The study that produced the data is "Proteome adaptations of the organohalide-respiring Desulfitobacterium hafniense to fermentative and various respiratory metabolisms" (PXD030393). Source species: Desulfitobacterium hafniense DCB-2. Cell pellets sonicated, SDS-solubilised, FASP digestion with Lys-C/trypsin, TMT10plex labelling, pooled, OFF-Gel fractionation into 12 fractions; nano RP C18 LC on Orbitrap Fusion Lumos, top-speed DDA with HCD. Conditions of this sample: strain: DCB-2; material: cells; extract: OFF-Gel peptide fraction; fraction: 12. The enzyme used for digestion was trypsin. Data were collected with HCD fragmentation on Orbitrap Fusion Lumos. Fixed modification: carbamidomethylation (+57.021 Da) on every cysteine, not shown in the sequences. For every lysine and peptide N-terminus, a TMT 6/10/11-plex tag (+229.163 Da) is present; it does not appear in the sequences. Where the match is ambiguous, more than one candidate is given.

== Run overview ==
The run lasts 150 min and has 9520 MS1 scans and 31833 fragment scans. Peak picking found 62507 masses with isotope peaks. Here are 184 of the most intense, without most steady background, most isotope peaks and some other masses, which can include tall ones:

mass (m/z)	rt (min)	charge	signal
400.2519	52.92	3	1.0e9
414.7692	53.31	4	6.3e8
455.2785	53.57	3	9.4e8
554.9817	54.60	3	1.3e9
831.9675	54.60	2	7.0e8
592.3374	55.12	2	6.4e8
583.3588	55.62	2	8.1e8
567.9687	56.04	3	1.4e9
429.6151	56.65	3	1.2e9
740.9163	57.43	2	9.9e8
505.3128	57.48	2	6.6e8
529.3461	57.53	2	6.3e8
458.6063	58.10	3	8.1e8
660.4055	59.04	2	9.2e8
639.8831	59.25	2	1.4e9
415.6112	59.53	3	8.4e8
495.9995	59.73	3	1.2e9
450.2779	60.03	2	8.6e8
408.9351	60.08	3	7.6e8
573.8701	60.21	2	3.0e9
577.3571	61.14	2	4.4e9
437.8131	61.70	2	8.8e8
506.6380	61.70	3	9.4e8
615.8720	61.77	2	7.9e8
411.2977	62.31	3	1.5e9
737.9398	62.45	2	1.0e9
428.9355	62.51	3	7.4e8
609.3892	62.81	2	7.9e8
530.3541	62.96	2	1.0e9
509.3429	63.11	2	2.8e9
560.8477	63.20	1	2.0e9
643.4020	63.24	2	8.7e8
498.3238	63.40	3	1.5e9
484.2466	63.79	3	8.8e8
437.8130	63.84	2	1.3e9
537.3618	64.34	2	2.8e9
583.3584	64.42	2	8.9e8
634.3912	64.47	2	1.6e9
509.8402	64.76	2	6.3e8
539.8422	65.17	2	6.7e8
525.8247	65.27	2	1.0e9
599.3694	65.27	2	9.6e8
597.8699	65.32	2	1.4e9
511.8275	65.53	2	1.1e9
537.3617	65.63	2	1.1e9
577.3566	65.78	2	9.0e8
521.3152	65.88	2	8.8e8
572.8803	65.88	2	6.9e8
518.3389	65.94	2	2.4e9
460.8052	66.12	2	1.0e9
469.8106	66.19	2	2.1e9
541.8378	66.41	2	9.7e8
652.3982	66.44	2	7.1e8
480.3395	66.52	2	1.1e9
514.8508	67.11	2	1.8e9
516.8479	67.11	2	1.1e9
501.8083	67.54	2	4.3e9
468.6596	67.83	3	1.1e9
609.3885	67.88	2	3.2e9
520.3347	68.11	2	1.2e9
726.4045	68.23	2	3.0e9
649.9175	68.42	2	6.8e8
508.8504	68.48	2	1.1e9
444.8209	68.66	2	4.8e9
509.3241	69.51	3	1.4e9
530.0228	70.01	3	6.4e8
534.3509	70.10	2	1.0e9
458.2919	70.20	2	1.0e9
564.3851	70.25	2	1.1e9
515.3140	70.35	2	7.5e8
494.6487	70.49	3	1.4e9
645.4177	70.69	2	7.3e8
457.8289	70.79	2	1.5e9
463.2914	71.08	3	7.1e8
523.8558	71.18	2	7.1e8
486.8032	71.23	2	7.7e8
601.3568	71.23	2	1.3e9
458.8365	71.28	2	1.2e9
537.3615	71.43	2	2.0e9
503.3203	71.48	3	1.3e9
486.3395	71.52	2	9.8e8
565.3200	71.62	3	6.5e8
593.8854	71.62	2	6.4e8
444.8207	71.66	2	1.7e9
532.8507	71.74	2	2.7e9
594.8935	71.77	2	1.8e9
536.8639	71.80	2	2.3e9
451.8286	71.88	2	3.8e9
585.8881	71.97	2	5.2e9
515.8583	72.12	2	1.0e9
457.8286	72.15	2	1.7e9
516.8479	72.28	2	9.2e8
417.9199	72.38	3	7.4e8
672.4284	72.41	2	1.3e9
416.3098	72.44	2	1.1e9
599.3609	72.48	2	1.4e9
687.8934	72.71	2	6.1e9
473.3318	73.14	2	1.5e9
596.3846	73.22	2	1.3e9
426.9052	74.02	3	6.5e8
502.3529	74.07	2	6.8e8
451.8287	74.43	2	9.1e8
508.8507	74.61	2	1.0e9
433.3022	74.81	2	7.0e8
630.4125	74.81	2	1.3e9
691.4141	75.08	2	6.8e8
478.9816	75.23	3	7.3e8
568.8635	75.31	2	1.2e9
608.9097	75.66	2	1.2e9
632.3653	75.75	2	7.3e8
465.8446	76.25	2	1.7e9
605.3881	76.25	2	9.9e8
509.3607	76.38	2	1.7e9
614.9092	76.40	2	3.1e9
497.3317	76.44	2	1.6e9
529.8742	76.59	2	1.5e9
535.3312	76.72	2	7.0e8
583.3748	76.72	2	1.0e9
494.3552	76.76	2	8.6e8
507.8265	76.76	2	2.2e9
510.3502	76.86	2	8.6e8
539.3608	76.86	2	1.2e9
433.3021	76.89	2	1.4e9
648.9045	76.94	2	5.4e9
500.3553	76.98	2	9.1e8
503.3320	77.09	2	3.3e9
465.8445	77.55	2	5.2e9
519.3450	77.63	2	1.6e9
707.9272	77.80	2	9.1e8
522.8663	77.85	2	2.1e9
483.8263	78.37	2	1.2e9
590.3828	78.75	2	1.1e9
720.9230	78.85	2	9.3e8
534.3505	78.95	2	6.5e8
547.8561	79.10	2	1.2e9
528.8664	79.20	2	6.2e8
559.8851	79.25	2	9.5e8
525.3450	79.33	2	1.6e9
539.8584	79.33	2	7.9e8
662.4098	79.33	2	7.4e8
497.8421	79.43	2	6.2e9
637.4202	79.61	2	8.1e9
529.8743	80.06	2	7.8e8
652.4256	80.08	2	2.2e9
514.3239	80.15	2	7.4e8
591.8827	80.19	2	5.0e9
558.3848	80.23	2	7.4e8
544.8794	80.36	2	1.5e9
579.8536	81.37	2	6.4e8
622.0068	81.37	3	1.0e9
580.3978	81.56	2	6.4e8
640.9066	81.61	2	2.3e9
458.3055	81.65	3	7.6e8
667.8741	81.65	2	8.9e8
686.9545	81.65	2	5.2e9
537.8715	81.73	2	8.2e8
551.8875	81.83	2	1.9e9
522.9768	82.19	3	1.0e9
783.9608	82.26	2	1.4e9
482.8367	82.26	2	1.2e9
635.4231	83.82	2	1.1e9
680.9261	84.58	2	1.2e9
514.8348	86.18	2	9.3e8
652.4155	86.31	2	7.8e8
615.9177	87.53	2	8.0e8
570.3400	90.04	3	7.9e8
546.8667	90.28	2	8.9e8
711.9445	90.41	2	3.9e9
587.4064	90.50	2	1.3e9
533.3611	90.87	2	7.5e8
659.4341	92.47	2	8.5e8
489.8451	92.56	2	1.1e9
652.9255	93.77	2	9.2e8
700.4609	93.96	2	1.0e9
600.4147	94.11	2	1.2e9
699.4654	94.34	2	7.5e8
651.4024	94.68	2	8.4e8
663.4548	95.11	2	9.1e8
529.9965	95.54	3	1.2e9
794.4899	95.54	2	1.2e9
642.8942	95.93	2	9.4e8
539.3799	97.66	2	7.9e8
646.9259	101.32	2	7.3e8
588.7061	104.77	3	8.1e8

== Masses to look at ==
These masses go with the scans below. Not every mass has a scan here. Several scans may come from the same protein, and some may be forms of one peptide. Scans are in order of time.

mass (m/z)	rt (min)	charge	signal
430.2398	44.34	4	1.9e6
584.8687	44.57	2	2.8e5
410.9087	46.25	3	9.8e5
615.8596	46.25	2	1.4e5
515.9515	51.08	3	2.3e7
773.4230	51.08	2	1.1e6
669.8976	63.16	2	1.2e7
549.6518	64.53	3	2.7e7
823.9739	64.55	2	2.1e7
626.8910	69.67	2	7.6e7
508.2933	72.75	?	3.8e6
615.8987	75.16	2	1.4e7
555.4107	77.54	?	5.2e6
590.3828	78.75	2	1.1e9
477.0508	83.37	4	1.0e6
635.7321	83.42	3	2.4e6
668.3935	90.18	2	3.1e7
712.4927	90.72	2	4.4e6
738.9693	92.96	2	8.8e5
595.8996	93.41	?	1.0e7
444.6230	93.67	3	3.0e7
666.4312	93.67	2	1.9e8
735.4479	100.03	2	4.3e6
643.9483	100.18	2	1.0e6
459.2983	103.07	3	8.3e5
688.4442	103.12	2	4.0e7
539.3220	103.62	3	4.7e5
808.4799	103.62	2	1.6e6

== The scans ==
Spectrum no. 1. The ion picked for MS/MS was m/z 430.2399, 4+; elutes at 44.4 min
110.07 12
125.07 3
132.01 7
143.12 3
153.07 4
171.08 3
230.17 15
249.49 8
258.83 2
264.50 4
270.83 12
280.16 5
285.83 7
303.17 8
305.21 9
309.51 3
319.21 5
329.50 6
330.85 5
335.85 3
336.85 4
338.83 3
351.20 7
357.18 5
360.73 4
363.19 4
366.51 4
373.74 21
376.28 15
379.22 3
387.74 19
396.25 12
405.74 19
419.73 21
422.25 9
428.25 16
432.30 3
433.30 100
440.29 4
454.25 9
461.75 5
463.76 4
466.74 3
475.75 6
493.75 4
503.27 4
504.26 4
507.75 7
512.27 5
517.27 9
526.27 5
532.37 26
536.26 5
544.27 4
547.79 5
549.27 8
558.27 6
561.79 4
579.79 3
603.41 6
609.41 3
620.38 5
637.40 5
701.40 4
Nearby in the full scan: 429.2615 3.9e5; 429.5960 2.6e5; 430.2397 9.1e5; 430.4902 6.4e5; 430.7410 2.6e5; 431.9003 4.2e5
Fragment annotation: 376.28 (y(1)); 433.30 (y(2)); 532.37 (y(3)); 603.41 (y(4)); 701.40 (b(4)); 351.20 (b(4) 2+); 507.75 (b(6) 2+); 338.83 (b(6) 3+); 558.27 (b(7) 2+); 440.29 (b(2)-NH3); 637.40 (b(4)-CH4SO); 549.27 (b(7)-H2O 2+); 110.07 (imm H); 230.17 (whole tag)
Best candidate: RAPM(ox)H(ox)CTAVGK, 55%; or RAP(ox)MH(ox)CTAVGK, 10%; or another sequence or form, 35%
The peaks do not settle the modification site.
From: Glycerol operon regulatory protein (Dhaf_4386, B8FVI9), if the peptide is right

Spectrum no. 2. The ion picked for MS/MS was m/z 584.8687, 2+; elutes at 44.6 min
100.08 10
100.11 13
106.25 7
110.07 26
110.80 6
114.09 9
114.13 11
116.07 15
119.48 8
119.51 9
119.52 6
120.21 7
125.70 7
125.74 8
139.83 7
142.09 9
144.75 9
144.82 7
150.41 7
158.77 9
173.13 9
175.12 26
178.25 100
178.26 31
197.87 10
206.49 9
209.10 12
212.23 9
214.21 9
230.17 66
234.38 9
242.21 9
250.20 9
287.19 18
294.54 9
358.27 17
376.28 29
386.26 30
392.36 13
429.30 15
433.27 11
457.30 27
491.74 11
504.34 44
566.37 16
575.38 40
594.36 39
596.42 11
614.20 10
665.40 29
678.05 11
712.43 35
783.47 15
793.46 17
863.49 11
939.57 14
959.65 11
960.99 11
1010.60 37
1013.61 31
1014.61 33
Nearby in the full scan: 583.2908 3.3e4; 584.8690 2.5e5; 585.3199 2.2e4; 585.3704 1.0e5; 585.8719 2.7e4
Fragment annotation: 376.28 (y(1)); 504.34 (y(3)); 575.38 (y(4)); 712.43 (y(5)); 783.47 (y(6)); 287.19 (b(1)); 386.26 (b(2)); 457.30 (b(3)); 594.36 (b(4)); 665.40 (b(5)); 793.46 (b(7)); 358.27 (a(2)); 429.30 (a(3)); 566.37 (a(4)); 110.07 (imm H); 230.17 (whole tag)
Best candidate: GVAHAGAK, 99%
From: Probable septum site-determining protein MinC (minC, B8FUT2)

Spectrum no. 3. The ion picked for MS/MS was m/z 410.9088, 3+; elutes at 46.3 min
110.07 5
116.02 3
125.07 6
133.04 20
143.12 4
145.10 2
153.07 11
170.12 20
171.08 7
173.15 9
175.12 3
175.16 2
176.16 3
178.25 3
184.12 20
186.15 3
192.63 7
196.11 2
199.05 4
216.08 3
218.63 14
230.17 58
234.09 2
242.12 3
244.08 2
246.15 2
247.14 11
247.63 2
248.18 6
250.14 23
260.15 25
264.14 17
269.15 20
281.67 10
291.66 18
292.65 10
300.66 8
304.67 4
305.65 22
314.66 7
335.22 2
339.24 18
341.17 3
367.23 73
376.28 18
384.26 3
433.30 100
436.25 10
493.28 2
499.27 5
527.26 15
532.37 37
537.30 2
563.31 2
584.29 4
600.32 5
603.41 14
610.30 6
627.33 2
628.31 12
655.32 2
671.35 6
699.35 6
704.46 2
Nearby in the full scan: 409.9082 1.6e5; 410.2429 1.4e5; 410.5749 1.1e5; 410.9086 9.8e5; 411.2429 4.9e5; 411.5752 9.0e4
Fragment annotation: 376.28 (y(1)); 433.30 (y(2)); 532.37 (y(3)); 603.41 (y(4)); 704.46 (y(5)); 367.23 (b(1)); 184.12 (b(1) 2+); 527.26 (b(2)); 264.14 (b(2) 2+); 628.31 (b(3)); 314.66 (b(3) 2+); 699.35 (b(4)); 610.30 (b(3)-H2O); 305.65 (b(3)-H2O 2+); 341.17 (b(4)-H2O 2+); 339.24 (a(1)); 499.27 (a(2)); 600.32 (a(3)); 671.35 (a(4)); 110.07 (imm H); 133.04 (imm C(cam)); 230.17 (whole tag)
Best candidate: HCTAVGK, 98%
From: Glycerol operon regulatory protein (Dhaf_4386, B8FVI9)

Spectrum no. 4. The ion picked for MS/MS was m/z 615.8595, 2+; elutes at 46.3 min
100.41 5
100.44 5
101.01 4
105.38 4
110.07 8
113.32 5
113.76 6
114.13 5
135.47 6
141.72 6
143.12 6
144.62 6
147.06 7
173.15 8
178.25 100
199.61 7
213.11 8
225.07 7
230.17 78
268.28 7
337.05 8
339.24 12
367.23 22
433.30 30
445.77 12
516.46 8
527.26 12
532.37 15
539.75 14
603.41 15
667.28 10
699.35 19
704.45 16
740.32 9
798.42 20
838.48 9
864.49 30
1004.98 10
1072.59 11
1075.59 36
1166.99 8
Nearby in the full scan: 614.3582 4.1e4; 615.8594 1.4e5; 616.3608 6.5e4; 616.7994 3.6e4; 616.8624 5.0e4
Same neutral mass as scan 3, in a different charge state and at about the same time. The peaks in common include that scan's b(1), b(2), b(4), y(2), y(3), y(4) and y(5).
Fragment annotation: 433.30 (y(2)); 532.37 (y(3)); 603.41 (y(4)); 704.45 (y(5)); 864.49 (y(6)); 367.23 (b(1)); 527.26 (b(2)); 699.35 (b(4)); 798.42 (b(5)); 339.24 (a(1)); 110.07 (imm H); 230.17 (whole tag)
Best candidate: HCTAVGK, 98%
From: Glycerol operon regulatory protein (Dhaf_4386, B8FVI9)

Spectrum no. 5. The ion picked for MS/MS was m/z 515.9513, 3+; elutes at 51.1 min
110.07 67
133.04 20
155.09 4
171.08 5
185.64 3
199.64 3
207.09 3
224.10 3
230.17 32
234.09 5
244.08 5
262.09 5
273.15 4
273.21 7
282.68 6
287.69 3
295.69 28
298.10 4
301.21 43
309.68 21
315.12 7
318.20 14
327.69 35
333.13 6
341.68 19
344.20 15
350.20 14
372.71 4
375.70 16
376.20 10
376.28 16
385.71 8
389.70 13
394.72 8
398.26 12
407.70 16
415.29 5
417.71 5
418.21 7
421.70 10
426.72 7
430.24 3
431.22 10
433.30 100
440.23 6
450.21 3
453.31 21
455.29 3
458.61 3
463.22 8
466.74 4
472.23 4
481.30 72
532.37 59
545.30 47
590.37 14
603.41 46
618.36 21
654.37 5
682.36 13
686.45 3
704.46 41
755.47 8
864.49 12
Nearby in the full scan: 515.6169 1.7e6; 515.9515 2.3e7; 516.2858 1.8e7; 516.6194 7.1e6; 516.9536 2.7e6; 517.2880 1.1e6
Against scan 3, the neutral mass is about 315.13 Da heavier. Shared peaks include scan 3's y(1), y(2), y(3), y(4) and y(5). Moved by the same mass, divided by the ion's charge: scan 3's b(1) to 682.36 (b(4) here), b(1) 2+ to 341.68 (b(4) 2+ here), b(2) 2+ to 421.70 (b(5) 2+ here), b(3) 2+ to 472.23 (b(6) 2+ here).
Fragment annotation: 376.28 (y(1)); 433.30 (y(2)); 532.37 (y(3)); 603.41 (y(4)); 704.46 (y(5)); 864.49 (y(6)); 301.21 (b(1)); 398.26 (b(2)); 545.30 (b(3)); 682.36 (b(4)); 341.68 (b(4) 2+); 421.70 (b(5) 2+); 472.23 (b(6) 2+); 415.29 (y(2)-H2O); 686.45 (y(5)-H2O); 481.30 (b(3)-CH4SO); 618.36 (b(4)-CH4SO); 463.22 (b(6)-H2O 2+); 273.21 (a(1)); 654.37 (a(4)); 234.09 (int CT-CO); 244.08 (int CT-H2O); 262.09 (int CT); 298.10 (int HC); 315.12 (int CTA-H2O); 333.13 (int CTA); 110.07 (imm H); 133.04 (imm C(cam)); 230.17 (whole tag)
Best candidate: APM(ox)HCTAVGK, 99%
From: Glycerol operon regulatory protein (Dhaf_4386, B8FVI9)

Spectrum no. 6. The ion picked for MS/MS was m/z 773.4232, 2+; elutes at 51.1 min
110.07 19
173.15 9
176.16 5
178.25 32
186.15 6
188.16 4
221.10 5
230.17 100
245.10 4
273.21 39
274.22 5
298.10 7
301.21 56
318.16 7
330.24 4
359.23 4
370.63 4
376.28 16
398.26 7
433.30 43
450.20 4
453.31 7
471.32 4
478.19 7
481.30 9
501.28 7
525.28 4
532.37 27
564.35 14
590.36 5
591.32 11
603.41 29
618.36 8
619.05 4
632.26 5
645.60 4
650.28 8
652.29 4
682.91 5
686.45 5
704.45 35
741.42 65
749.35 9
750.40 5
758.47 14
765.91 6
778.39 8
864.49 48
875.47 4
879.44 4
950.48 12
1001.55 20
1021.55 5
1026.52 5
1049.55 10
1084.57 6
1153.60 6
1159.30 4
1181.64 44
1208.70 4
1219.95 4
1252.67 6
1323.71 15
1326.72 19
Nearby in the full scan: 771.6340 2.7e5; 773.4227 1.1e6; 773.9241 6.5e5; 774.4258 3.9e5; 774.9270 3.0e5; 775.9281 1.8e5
Same neutral mass as scan 5, in a different charge state and at about the same time. Recurring here: that scan's b(1), b(2), y(1), y(2), y(3), y(4), y(5) and y(6).
Fragment annotation: 376.28 (y(1)); 433.30 (y(2)); 532.37 (y(3)); 603.41 (y(4)); 704.45 (y(5)); 864.49 (y(6)); 1001.55 (y(7)); 501.28 (y(7) 2+); 301.21 (b(1)); 398.26 (b(2)); 686.45 (y(5)-H2O); 1181.64 (y(9)-CH4SO); 481.30 (b(3)-CH4SO); 618.36 (b(4)-CH4SO); 778.39 (b(5)-CH4SO); 879.44 (b(6)-CH4SO); 950.48 (b(7)-CH4SO); 1049.55 (b(8)-CH4SO); 273.21 (a(1)); 741.42 (parent-CH4SO 2+); 110.07 (imm H); 230.17 (whole tag)
Best candidate: APM(ox)HCTAVGK, 99%
From: Glycerol operon regulatory protein (Dhaf_4386, B8FVI9)

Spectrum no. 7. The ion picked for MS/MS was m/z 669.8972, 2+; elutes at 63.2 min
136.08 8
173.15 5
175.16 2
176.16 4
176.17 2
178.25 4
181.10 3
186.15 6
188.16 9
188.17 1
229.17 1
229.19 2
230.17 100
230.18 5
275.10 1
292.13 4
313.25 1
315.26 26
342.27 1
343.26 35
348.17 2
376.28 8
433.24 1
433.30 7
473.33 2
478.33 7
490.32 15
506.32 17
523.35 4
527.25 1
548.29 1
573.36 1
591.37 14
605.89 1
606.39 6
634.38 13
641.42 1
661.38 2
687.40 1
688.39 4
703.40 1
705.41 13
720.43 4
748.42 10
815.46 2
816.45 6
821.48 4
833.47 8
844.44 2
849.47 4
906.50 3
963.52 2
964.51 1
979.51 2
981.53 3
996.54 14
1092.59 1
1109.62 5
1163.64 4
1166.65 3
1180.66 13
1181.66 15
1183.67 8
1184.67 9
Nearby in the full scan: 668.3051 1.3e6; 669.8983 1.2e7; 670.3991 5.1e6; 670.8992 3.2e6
Fragment annotation: 376.28 (y(1)); 433.30 (y(2)); 490.32 (y(3)); 591.37 (y(4)); 705.41 (y(5)); 833.47 (y(6)); 996.54 (y(7)); 343.26 (b(1)); 506.32 (b(2)); 634.38 (b(3)); 748.42 (b(4)); 849.47 (b(5)); 906.50 (b(6)); 963.52 (b(7)); 573.36 (y(4)-H2O); 687.40 (y(5)-H2O); 688.39 (y(5)-NH3); 815.46 (y(6)-H2O); 816.45 (y(6)-NH3); 979.51 (y(7)-NH3); 315.26 (a(1)); 478.33 (a(2)); 606.39 (a(3)); 720.43 (a(4)); 821.48 (a(5)); 661.38 (parent-NH3 2+); 292.13 (int YQ); 136.08 (imm Y); 230.17 (whole tag)
Best candidate: LYQNTGGK, 99%
From: Bifunctional NAD(P)H-hydrate repair enzyme (nnrD, B8G279)

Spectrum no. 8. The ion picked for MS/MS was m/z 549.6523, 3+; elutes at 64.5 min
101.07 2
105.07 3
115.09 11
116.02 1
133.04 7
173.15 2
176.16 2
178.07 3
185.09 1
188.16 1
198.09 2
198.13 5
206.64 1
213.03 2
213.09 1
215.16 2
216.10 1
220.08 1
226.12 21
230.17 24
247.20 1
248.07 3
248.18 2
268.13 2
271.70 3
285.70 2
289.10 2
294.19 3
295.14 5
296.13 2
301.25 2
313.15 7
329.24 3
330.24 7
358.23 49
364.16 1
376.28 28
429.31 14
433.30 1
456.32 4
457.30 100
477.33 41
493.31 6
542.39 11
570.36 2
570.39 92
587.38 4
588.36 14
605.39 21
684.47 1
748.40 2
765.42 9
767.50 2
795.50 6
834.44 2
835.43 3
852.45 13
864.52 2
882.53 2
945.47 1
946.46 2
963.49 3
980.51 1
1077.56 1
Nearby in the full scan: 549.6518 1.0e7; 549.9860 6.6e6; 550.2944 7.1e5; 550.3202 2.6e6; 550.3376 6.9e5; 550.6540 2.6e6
Fragment annotation: 376.28 (y(1)); 477.33 (y(2)); 605.39 (y(3)); 765.42 (y(4)); 852.45 (y(5)); 980.51 (y(6)); 1077.56 (y(7)); 358.23 (b(1)); 457.30 (b(2)); 570.39 (b(3)); 795.50 (b(5)); 882.53 (b(6)); 587.38 (y(3)-H2O); 588.36 (y(3)-NH3); 294.19 (y(3)-H2O 2+); 748.40 (y(4)-NH3); 834.44 (y(5)-H2O); 835.43 (y(5)-NH3); 963.49 (y(6)-NH3); 864.52 (b(6)-H2O); 330.24 (a(1)); 429.31 (a(2)); 542.39 (a(3)); 767.50 (a(5)); 198.09 (int QS-H2O); 198.13 (int PQ-CO); 216.10 (int QS); 220.08 (int SC-CO); 226.12 (int PQ); 248.07 (int SC); 289.10 (int CQ); 295.14 (int PQS-H2O); 313.15 (int PQS); 101.07 (imm Q); 133.04 (imm C(cam)); 230.17 (whole tag)
Best candidate: QVIPQSCQTK, 99%
From: Beta sliding clamp (Dhaf_0002, B8FXW7)

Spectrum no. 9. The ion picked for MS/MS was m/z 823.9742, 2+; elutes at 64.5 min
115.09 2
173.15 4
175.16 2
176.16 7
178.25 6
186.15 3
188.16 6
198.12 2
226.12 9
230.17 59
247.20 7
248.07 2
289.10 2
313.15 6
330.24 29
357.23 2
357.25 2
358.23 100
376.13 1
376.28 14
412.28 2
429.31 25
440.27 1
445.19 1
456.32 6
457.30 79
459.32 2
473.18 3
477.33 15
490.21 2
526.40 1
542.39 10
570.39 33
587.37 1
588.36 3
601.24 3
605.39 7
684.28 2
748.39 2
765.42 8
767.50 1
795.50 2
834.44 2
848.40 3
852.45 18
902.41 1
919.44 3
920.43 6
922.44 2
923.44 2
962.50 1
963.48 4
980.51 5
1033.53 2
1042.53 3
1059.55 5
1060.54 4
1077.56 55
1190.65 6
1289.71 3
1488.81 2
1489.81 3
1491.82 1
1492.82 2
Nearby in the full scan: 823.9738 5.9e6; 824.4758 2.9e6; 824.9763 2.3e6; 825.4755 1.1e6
Same neutral mass as scan 8, in a different charge state and at about the same time. Shared peaks include scan 8's b(5), y(1), y(2), y(3), y(4), y(5), y(6) and y(7).
Fragment annotation: 376.28 (y(1)); 477.33 (y(2)); 605.39 (y(3)); 765.42 (y(4)); 852.45 (y(5)); 980.51 (y(6)); 1077.56 (y(7)); 1190.65 (y(8)); 1289.71 (y(9)); 358.23 (b(1)); 457.30 (b(2)); 570.39 (b(3)); 795.50 (b(5)); 459.32 (y(2)-H2O); 587.37 (y(3)-H2O); 588.36 (y(3)-NH3); 748.39 (y(4)-NH3); 834.44 (y(5)-H2O); 962.50 (y(6)-H2O); 963.48 (y(6)-NH3); 1059.55 (y(7)-H2O); 1060.54 (y(7)-NH3); 440.27 (b(2)-NH3); 330.24 (a(1)); 429.31 (a(2)); 542.39 (a(3)); 767.50 (a(5)); 198.12 (int PQ-CO); 226.12 (int PQ); 248.07 (int SC); 289.10 (int CQ); 313.15 (int PQS); 376.13 (int QSC); 473.18 (int PQSC); 601.24 (int PQSCQ); 230.17 (whole tag)
Best candidate: QVIPQSCQTK, 99%
From: Beta sliding clamp (Dhaf_0002, B8FXW7)

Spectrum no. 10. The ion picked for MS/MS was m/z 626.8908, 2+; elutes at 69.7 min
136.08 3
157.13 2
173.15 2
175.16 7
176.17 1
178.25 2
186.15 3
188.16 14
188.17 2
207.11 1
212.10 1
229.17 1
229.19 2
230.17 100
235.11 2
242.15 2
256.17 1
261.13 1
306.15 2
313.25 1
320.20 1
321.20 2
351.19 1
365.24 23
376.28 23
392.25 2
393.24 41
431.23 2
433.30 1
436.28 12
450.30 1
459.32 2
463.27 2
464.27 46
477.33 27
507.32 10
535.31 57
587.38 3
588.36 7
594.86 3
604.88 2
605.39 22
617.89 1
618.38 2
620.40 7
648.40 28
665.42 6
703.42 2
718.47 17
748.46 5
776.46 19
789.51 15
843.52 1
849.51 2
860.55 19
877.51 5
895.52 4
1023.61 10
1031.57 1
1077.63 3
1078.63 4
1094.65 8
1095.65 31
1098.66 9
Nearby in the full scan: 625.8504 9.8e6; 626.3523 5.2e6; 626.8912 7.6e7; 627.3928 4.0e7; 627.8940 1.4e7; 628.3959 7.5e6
Fragment annotation: 376.28 (y(1)); 477.33 (y(2)); 605.39 (y(3)); 718.47 (y(4)); 789.51 (y(5)); 860.55 (y(6)); 393.24 (b(1)); 464.27 (b(2)); 535.31 (b(3)); 648.40 (b(4)); 776.46 (b(5)); 877.51 (b(6)); 459.32 (y(2)-H2O); 587.38 (y(3)-H2O); 588.36 (y(3)-NH3); 843.52 (y(6)-NH3); 365.24 (a(1)); 436.28 (a(2)); 507.32 (a(3)); 620.40 (a(4)); 748.46 (a(5)); 849.51 (a(6)); 617.89 (parent-H2O 2+); 618.38 (parent-NH3 2+); 242.15 (int LQ); 256.17 (int AAL); 136.08 (imm Y); 230.17 (whole tag)
Best candidate: YAALQTK, 99%
From: Uncharacterized protein (Dhaf_3640, B8FQX0)

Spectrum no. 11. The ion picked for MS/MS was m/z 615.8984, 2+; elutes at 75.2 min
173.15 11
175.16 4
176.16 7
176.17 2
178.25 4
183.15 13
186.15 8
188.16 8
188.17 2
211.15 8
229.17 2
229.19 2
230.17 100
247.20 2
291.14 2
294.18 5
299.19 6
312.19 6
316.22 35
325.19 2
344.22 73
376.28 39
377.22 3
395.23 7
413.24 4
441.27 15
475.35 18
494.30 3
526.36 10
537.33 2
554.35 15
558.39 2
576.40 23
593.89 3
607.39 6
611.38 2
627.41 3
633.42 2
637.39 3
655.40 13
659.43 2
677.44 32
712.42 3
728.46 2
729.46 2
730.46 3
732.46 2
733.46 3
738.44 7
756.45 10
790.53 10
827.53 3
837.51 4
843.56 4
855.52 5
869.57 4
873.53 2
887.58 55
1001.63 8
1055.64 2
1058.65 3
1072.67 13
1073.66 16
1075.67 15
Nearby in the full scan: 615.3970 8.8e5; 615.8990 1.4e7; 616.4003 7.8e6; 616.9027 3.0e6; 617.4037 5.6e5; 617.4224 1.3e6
Fragment annotation: 376.28 (y(1)); 475.35 (y(2)); 576.40 (y(3)); 677.44 (y(4)); 790.53 (y(5)); 887.58 (y(6)); 344.22 (b(1)); 441.27 (b(2)); 554.35 (b(3)); 655.40 (b(4)); 756.45 (b(5)); 855.52 (b(6)); 558.39 (y(3)-H2O); 659.43 (y(4)-H2O); 869.57 (y(6)-H2O); 537.33 (b(3)-NH3); 637.39 (b(4)-H2O); 738.44 (b(5)-H2O); 837.51 (b(6)-H2O); 316.22 (a(1)); 526.36 (a(3)); 627.41 (a(4)); 728.46 (a(5)); 827.53 (a(6)); 607.39 (parent-NH3 2+); 183.15 (int PL-CO); 211.15 (int PL); 294.18 (int PLT-H2O); 312.19 (int PLT); 413.24 (int PLTT); 230.17 (whole tag)
Best candidate: NPLTTVK, 99%
From: histidine kinase (Dhaf_0916, B8FY92)

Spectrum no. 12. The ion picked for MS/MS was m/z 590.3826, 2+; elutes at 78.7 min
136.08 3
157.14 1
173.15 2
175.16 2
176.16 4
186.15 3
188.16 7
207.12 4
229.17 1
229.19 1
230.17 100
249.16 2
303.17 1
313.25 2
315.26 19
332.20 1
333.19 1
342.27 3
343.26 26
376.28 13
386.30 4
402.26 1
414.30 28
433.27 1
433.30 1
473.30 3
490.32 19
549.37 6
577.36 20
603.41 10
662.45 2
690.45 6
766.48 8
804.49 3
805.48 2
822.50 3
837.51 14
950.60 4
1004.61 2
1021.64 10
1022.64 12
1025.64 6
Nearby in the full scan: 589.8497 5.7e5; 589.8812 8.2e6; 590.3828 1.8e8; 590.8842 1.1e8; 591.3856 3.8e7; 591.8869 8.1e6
Fragment annotation: 376.28 (y(1)); 433.30 (y(2)); 402.26 (b(2)); 804.49 (b(6))
Best candidate: ATVFVGK, 60%; or another sequence or form, 40%
From: Bifunctional NAD(P)H-hydrate repair enzyme (nnrD, B8G279), if the peptide is right

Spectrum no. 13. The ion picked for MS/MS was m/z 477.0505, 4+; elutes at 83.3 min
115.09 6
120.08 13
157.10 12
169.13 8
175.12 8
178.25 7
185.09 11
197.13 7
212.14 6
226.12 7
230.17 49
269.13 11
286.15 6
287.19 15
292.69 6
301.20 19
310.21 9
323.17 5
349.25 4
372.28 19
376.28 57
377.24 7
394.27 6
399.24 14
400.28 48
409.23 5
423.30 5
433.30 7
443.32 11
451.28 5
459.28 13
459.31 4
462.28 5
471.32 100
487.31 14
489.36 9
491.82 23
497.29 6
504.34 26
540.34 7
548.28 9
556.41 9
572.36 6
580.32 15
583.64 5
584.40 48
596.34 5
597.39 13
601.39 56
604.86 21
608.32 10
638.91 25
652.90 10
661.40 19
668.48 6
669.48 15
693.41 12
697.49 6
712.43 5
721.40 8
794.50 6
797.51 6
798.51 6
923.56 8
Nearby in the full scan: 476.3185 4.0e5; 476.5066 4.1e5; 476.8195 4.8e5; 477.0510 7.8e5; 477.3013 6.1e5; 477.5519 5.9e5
Fragment annotation: 376.28 (y(1)); 504.34 (y(2)); 601.39 (y(3)); 301.20 (y(3) 2+); 923.56 (y(6)); 462.28 (y(6) 2+); 604.86 (y(8) 2+); 661.40 (y(9) 2+); 287.19 (b(1)); 400.28 (b(2)); 471.32 (b(3)); 584.40 (b(4)); 697.49 (b(5)); 491.82 (b(7) 2+); 652.90 (b(10) 2+); 487.31 (y(2)-NH3); 292.69 (y(3)-NH3 2+); 712.43 (y(4)-NH3); 596.34 (y(8)-NH3 2+); 372.28 (a(2)); 443.32 (a(3)); 556.41 (a(4)); 226.12 (int PQ); 286.15 (int ER); 323.17 (int PPQ); 399.24 (int LER); 230.17 (whole tag)
Best candidate: GIALLERPPQPQK, 99%
From: CRISPR-associated exonuclease Cas4 (Dhaf_3932, B8FSF9)

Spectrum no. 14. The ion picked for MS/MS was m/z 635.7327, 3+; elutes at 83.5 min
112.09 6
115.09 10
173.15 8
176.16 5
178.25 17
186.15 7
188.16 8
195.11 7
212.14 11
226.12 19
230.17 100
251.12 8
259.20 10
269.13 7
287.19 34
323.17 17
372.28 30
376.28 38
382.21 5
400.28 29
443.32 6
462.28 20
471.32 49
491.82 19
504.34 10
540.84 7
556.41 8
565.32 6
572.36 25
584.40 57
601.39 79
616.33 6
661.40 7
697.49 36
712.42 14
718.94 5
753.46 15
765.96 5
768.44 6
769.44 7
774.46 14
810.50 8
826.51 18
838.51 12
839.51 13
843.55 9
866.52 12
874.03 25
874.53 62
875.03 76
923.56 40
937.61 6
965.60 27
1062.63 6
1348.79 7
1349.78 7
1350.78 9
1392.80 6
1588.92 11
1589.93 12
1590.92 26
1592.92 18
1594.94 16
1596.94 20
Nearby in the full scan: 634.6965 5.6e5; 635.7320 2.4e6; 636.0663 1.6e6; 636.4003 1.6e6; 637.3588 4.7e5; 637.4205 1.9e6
Same neutral mass as scan 13, at another charge and at about the same time. Shared peaks include scan 13's b(5), b(7) 2+, y(1), y(2), y(3), y(6), y(6) 2+ and y(9) 2+.
Fragment annotation: 376.28 (y(1)); 504.34 (y(2)); 601.39 (y(3)); 826.51 (y(5)); 923.56 (y(6)); 462.28 (y(6) 2+); 661.40 (y(9) 2+); 753.46 (y(11) 2+); 287.19 (b(1)); 400.28 (b(2)); 471.32 (b(3)); 584.40 (b(4)); 697.49 (b(5)); 491.82 (b(7) 2+); 712.42 (y(4)-NH3); 1062.63 (y(7)-NH3); 965.60 (b(7)-NH3); 259.20 (a(1)); 372.28 (a(2)); 443.32 (a(3)); 556.41 (a(4)); 195.11 (int PP); 226.12 (int PQ); 323.17 (int PPQ); 112.09 (imm R-NH3); 230.17 (whole tag)
Best candidate: GIALLERPPQPQK, 99%
From: CRISPR-associated exonuclease Cas4 (Dhaf_3932, B8FSF9)

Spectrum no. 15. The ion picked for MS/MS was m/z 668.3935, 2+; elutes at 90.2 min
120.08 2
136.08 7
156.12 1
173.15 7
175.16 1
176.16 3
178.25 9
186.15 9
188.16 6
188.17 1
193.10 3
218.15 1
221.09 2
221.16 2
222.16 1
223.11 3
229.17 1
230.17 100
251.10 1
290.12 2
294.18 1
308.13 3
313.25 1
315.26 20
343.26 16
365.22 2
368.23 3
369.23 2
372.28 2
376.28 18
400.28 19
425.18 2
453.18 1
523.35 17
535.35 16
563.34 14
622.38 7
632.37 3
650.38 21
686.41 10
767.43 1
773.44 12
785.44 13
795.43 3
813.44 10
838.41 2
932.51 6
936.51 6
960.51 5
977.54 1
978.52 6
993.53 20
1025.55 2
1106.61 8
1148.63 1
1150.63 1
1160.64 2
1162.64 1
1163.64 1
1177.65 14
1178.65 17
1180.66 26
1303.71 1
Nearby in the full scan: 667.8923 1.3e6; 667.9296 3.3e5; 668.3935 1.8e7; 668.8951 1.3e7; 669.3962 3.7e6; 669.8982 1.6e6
Fragment annotation: 376.28 (y(1)); 523.35 (y(2)); 686.41 (y(3)); 773.44 (y(4)); 936.51 (y(5)); 993.53 (y(6)); 343.26 (b(1)); 400.28 (b(2)); 563.34 (b(3)); 650.38 (b(4)); 813.44 (b(5)); 960.51 (b(6)); 632.37 (b(4)-H2O); 795.43 (b(5)-H2O); 315.26 (a(1)); 372.28 (a(2)); 535.35 (a(3)); 622.38 (a(4)); 785.44 (a(5)); 932.51 (a(6)); 193.10 (int GY-CO); 221.09 (int GY); 223.11 (int YS-CO); 251.10 (int YS); 290.12 (int GYS-H2O); 308.13 (int GYS); 120.08 (imm F); 136.08 (imm Y); 230.17 (whole tag)
Best candidate: LGYSYFK, 99%
From: Glycerol operon regulatory protein (Dhaf_4386, B8FVI9)

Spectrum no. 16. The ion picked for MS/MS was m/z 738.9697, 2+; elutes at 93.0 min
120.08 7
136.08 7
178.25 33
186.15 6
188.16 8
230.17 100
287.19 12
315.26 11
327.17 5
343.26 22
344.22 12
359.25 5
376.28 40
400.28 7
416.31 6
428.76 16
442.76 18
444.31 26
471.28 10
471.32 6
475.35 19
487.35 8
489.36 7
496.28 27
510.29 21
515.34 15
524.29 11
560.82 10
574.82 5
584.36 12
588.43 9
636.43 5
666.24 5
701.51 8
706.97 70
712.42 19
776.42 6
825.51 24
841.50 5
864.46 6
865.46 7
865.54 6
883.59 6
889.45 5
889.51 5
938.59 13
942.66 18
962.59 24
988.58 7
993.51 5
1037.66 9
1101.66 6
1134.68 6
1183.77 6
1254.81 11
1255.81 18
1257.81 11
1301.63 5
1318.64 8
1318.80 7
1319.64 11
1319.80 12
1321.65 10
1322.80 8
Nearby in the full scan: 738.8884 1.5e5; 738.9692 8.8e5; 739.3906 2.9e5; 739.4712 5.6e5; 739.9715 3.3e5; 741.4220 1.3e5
Fragment annotation: 376.28 (y(1)); 475.35 (y(2)); 588.43 (y(3)); 701.51 (y(4)); 942.66 (y(6)); 287.19 (b(1)); 776.42 (b(5)); 889.51 (b(6)); 1101.66 (b(8)); 359.25 (y(1)-NH3); 471.28 (b(3)-CH4SO); 584.36 (b(4)-CH4SO); 712.42 (b(5)-CH4SO); 825.51 (b(6)-CH4SO); 938.59 (b(7)-CH4SO); 1037.66 (b(8)-CH4SO); 706.97 (parent-CH4SO 2+); 230.17 (whole tag)
Best candidate: GM(ox)TLQLIVK, 85%; or another sequence or form, 15%
From: Phosphoglycerate mutase (Dhaf_2989, B8FYT9)

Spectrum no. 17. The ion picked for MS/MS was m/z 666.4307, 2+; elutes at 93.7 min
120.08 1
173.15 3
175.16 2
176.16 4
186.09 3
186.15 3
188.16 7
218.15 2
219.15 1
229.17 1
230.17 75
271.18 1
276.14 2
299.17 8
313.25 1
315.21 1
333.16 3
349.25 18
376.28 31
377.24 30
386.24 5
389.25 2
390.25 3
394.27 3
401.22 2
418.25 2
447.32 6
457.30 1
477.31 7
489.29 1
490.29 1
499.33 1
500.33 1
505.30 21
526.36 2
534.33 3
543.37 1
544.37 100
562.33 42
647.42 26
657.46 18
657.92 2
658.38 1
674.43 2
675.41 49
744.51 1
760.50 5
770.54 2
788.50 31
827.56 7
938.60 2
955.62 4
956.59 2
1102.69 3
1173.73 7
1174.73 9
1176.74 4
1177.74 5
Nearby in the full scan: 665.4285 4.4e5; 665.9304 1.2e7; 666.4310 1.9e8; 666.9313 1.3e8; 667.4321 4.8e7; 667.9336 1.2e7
Fragment annotation: 376.28 (y(1)); 447.32 (y(2)); 544.37 (y(3)); 657.46 (y(4)); 770.54 (y(5)); 827.56 (y(6)); 955.62 (y(7)); 377.24 (b(1)); 505.30 (b(2)); 562.33 (b(3)); 675.41 (b(4)); 788.50 (b(5)); 956.59 (b(7)); 526.36 (y(3)-H2O); 938.60 (y(7)-NH3); 658.38 (b(4)-NH3); 349.25 (a(1)); 477.31 (a(2)); 534.33 (a(3)); 647.42 (a(4)); 760.50 (a(5)); 657.92 (parent-NH3 2+); 186.09 (int QG); 299.17 (int QGI); 120.08 (imm F); 230.17 (whole tag)
Best candidate: FQGIIPAK, 99%
From: Beta sliding clamp (Dhaf_0002, B8FXW7)

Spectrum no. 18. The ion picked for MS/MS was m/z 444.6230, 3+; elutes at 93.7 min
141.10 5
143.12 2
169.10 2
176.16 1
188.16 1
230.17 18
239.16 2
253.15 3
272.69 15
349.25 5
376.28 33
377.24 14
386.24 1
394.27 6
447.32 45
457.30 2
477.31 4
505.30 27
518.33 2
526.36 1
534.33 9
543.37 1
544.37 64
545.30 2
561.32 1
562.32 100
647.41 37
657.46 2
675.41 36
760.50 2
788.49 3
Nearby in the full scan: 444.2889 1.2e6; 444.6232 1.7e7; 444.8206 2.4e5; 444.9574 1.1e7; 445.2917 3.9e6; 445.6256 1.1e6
The same neutral mass as scan 17, at another charge and at about the same time. The peaks in common include scan 17's b(2), b(3), b(4), b(5), y(1), y(2), y(3) and y(4).
Fragment annotation: 376.28 (y(1)); 447.32 (y(2)); 544.37 (y(3)); 272.69 (y(3) 2+); 657.46 (y(4)); 377.24 (b(1)); 505.30 (b(2)); 562.32 (b(3)); 675.41 (b(4)); 788.49 (b(5)); 526.36 (y(3)-H2O); 545.30 (b(3)-NH3); 349.25 (a(1)); 477.31 (a(2)); 534.33 (a(3)); 647.41 (a(4)); 760.50 (a(5)); 141.10 (int PA-CO); 169.10 (int PA); 230.17 (whole tag)
Best candidate: FQGIIPAK, 99%
From: Beta sliding clamp (Dhaf_0002, B8FXW7)

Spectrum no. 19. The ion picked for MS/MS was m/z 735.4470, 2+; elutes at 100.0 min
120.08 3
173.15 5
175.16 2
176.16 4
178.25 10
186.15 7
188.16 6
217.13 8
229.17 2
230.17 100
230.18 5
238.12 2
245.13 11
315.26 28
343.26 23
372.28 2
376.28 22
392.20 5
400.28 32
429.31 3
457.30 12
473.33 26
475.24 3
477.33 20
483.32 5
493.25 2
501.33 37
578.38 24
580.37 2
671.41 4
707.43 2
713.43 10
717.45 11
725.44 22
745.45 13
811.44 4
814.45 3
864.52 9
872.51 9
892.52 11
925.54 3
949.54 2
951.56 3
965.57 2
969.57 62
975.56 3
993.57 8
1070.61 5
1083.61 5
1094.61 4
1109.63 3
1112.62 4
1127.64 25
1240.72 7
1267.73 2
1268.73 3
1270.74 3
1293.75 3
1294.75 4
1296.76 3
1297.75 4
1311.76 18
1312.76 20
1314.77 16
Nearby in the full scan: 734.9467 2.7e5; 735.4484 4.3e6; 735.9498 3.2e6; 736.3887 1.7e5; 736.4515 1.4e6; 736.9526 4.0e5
Fragment annotation: 376.28 (y(1)); 477.33 (y(2)); 578.38 (y(3)); 725.44 (y(4)); 872.51 (y(5)); 969.57 (y(6)); 1070.61 (y(7)); 1127.64 (y(8)); 343.26 (b(1)); 400.28 (b(2)); 501.33 (b(3)); 745.45 (b(5)); 892.52 (b(6)); 993.57 (b(7)); 1094.61 (b(8)); 707.43 (y(4)-H2O); 951.56 (y(6)-H2O); 1109.63 (y(8)-H2O); 483.32 (b(3)-H2O); 580.37 (b(4)-H2O); 975.56 (b(7)-H2O); 315.26 (a(1)); 372.28 (a(2)); 473.33 (a(3)); 717.45 (a(5)); 864.52 (a(6)); 965.57 (a(7)); 217.13 (int PF-CO); 245.13 (int PF); 392.20 (int PFF); 493.25 (int TPFF); 120.08 (imm F); 230.17 (whole tag)
Best candidate: IGTPFFTTK, 75%; or LGTPFFTTK, 25%
Leucine and isoleucine cannot be told apart here.
From: histidine kinase (Dhaf_0916, B8FY92)

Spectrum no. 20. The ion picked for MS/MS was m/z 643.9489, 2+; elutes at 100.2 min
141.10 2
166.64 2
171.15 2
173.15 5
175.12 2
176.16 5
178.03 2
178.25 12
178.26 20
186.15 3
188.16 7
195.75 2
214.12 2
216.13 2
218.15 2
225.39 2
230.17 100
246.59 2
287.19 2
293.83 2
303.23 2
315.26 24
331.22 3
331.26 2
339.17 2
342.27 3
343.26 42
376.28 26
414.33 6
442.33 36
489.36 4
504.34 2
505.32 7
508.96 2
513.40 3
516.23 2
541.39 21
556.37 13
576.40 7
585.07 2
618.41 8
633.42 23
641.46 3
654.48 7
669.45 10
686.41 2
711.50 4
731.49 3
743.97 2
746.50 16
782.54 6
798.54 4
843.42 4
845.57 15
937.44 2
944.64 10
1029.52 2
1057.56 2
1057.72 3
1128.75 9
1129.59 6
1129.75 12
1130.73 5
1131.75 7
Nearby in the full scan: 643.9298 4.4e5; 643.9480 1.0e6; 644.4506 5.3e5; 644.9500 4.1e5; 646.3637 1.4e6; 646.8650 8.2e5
Fragment annotation: 376.28 (y(1)); 489.36 (y(2)); 576.40 (y(3)); 633.42 (y(4)); 746.50 (y(5)); 845.57 (y(6)); 944.64 (y(7)); 343.26 (b(1)); 442.33 (b(2)); 541.39 (b(3)); 654.48 (b(4)); 711.50 (b(5)); 798.54 (b(6)); 315.26 (a(1)); 414.33 (a(2)); 513.40 (a(3)); 230.17 (whole tag)
Best candidate: IVVIGSLK, 99%
From: Probable septum site-determining protein MinC (minC, B8FUT2)

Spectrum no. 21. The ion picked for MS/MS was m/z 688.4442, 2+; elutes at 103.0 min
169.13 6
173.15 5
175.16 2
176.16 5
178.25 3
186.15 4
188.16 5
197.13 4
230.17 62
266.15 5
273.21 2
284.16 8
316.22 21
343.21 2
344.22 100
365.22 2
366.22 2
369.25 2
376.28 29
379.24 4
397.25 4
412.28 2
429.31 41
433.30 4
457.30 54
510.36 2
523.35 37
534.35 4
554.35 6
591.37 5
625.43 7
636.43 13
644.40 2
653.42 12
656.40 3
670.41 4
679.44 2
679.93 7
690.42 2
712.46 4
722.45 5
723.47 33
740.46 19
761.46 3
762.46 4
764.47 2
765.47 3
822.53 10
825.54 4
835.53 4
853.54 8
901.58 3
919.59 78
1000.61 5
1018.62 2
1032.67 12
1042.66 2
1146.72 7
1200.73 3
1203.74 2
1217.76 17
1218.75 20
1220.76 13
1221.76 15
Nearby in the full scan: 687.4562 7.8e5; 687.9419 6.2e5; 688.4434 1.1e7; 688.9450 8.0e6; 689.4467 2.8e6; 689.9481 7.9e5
Fragment annotation: 376.28 (y(1)); 523.35 (y(2)); 636.43 (y(3)); 723.47 (y(4)); 822.53 (y(5)); 919.59 (y(6)); 1032.67 (y(7)); 344.22 (b(1)); 457.30 (b(2)); 554.35 (b(3)); 653.42 (b(4)); 740.46 (b(5)); 853.54 (b(6)); 1000.61 (b(7)); 901.58 (y(6)-H2O); 722.45 (b(5)-H2O); 835.53 (b(6)-H2O); 316.22 (a(1)); 429.31 (a(2)); 625.43 (a(4)); 712.46 (a(5)); 825.54 (a(6)); 679.44 (parent-H2O 2+); 679.93 (parent-NH3 2+); 169.13 (int PV-CO); 197.13 (int PV); 266.15 (int PVS-H2O); 284.16 (int PVS); 397.25 (int LPVS); 230.17 (whole tag)
Best candidate: NLPVSIFK, 99%
From: Beta sliding clamp (Dhaf_0002, B8FXW7)

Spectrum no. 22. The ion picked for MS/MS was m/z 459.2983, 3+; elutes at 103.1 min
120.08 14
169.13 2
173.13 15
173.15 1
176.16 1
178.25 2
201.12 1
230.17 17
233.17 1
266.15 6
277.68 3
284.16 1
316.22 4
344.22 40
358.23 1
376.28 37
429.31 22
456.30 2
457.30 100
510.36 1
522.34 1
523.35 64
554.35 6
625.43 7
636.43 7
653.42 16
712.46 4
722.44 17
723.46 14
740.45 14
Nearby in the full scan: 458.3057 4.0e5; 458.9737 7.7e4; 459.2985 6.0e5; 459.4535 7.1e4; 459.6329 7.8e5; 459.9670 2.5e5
The same neutral mass as scan 21, in a different charge state and at about the same time. Shared peaks include that scan's b(2), b(3), b(4), b(5), y(1), y(2), y(3) and y(4).
Fragment annotation: 376.28 (y(1)); 523.35 (y(2)); 636.43 (y(3)); 723.46 (y(4)); 344.22 (b(1)); 457.30 (b(2)); 554.35 (b(3)); 653.42 (b(4)); 740.45 (b(5)); 722.44 (b(5)-H2O); 316.22 (a(1)); 429.31 (a(2)); 625.43 (a(4)); 712.46 (a(5)); 173.13 (int SI-CO); 201.12 (int SI); 266.15 (int PVS-H2O); 284.16 (int PVS); 120.08 (imm F); 230.17 (whole tag)
Best candidate: NLPVSIFK, 99%
From: Beta sliding clamp (Dhaf_0002, B8FXW7)

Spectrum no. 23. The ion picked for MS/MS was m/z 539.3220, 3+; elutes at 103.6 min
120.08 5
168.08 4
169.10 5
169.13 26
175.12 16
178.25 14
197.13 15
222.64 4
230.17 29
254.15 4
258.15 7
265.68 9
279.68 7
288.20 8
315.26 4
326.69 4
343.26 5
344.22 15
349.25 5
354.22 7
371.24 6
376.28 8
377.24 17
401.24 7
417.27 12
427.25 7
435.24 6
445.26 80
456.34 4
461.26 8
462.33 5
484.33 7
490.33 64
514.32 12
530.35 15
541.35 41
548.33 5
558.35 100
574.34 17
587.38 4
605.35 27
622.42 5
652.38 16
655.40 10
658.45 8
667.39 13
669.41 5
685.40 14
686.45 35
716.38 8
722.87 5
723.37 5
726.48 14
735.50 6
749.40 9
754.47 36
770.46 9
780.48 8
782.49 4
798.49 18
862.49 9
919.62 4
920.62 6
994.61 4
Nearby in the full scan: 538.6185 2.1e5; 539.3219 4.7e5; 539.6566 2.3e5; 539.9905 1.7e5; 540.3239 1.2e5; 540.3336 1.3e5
Fragment annotation: 175.12 (y(1)); 288.20 (y(2)); 749.40 (y(6)); 862.49 (y(7)); 344.22 (b(1)); 445.26 (b(2)); 558.35 (b(3)); 655.40 (b(4)); 754.47 (b(5)); 427.25 (b(2)-H2O); 417.27 (a(2)); 530.35 (a(3)); 726.48 (a(5)); 230.17 (whole tag)
Best candidate: NTLPVLQGIM(diox)IR, 85%; or another sequence or form, 15%
From: Beta sliding clamp (Dhaf_0002, B8FXW7)

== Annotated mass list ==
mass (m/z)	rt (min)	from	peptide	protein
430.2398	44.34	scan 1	RAPM(ox)H(ox)CTAVGK (uncertain)	Glycerol operon regulatory protein (B8FVI9), if the peptide is right
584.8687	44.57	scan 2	GVAHAGAK	minC
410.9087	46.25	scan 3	HCTAVGK	Glycerol operon regulatory protein (B8FVI9)
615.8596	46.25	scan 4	HCTAVGK	Glycerol operon regulatory protein (B8FVI9)
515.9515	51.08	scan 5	APM(ox)HCTAVGK	Glycerol operon regulatory protein (B8FVI9)
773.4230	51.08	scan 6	APM(ox)HCTAVGK	Glycerol operon regulatory protein (B8FVI9)
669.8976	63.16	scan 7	LYQNTGGK	nnrD
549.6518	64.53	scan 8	QVIPQSCQTK	Beta sliding clamp (B8FXW7)
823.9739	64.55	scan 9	QVIPQSCQTK	Beta sliding clamp (B8FXW7)
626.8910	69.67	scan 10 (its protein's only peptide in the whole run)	YAALQTK	Uncharacterized protein (B8FQX0) (rests on one peptide)
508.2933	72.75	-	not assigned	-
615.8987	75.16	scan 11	NPLTTVK	histidine kinase (B8FY92)
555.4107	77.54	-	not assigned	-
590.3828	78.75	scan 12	ATVFVGK (uncertain)	nnrD, if the peptide is right
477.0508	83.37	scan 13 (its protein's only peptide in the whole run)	GIALLERPPQPQK	CRISPR-associated exonuclease Cas4 (B8FSF9) (rests on one peptide)
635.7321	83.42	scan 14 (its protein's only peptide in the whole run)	GIALLERPPQPQK	CRISPR-associated exonuclease Cas4 (B8FSF9) (rests on one peptide)
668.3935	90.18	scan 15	LGYSYFK	Glycerol operon regulatory protein (B8FVI9)
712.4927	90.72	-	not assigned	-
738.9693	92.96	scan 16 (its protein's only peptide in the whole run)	GM(ox)TLQLIVK	Phosphoglycerate mutase (B8FYT9) (rests on one peptide)
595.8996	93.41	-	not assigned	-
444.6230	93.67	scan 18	FQGIIPAK	Beta sliding clamp (B8FXW7)
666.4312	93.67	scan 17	FQGIIPAK	Beta sliding clamp (B8FXW7)
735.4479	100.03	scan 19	IGTPFFTTK (I or L uncertain)	histidine kinase (B8FY92)
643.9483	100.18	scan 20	IVVIGSLK	minC
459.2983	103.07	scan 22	NLPVSIFK	Beta sliding clamp (B8FXW7)
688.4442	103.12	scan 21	NLPVSIFK	Beta sliding clamp (B8FXW7)
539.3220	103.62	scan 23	NTLPVLQGIM(diox)IR	Beta sliding clamp (B8FXW7)
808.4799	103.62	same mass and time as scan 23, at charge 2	NTLPVLQGIM(diox)IR	Beta sliding clamp (B8FXW7)

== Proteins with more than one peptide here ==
- Scans 2 and 20: 2 peptides of Probable septum site-determining protein MinC (minC, B8FUT2). These scans cover residues 150-165 of its 228 residues.
- Scans 3, 4, 5, 6 and 15: 3 peptides of Glycerol operon regulatory protein (Dhaf_4386, B8FVI9). These scans cover residues 134-143 and 250-256 of its 257 residues. Scan 1 may belong here too.
- Scans 8, 9, 17, 18, 21, 22 and 23: 4 peptides of Beta sliding clamp (Dhaf_0002, B8FXW7). These scans cover residues 25-36, 127-134, 190-197 and 245-254 of its 367 residues.
- Scans 11 and 19: 2 peptides of histidine kinase (Dhaf_0916, B8FY92). These scans cover residues 391-397 and 539-547 of its 599 residues.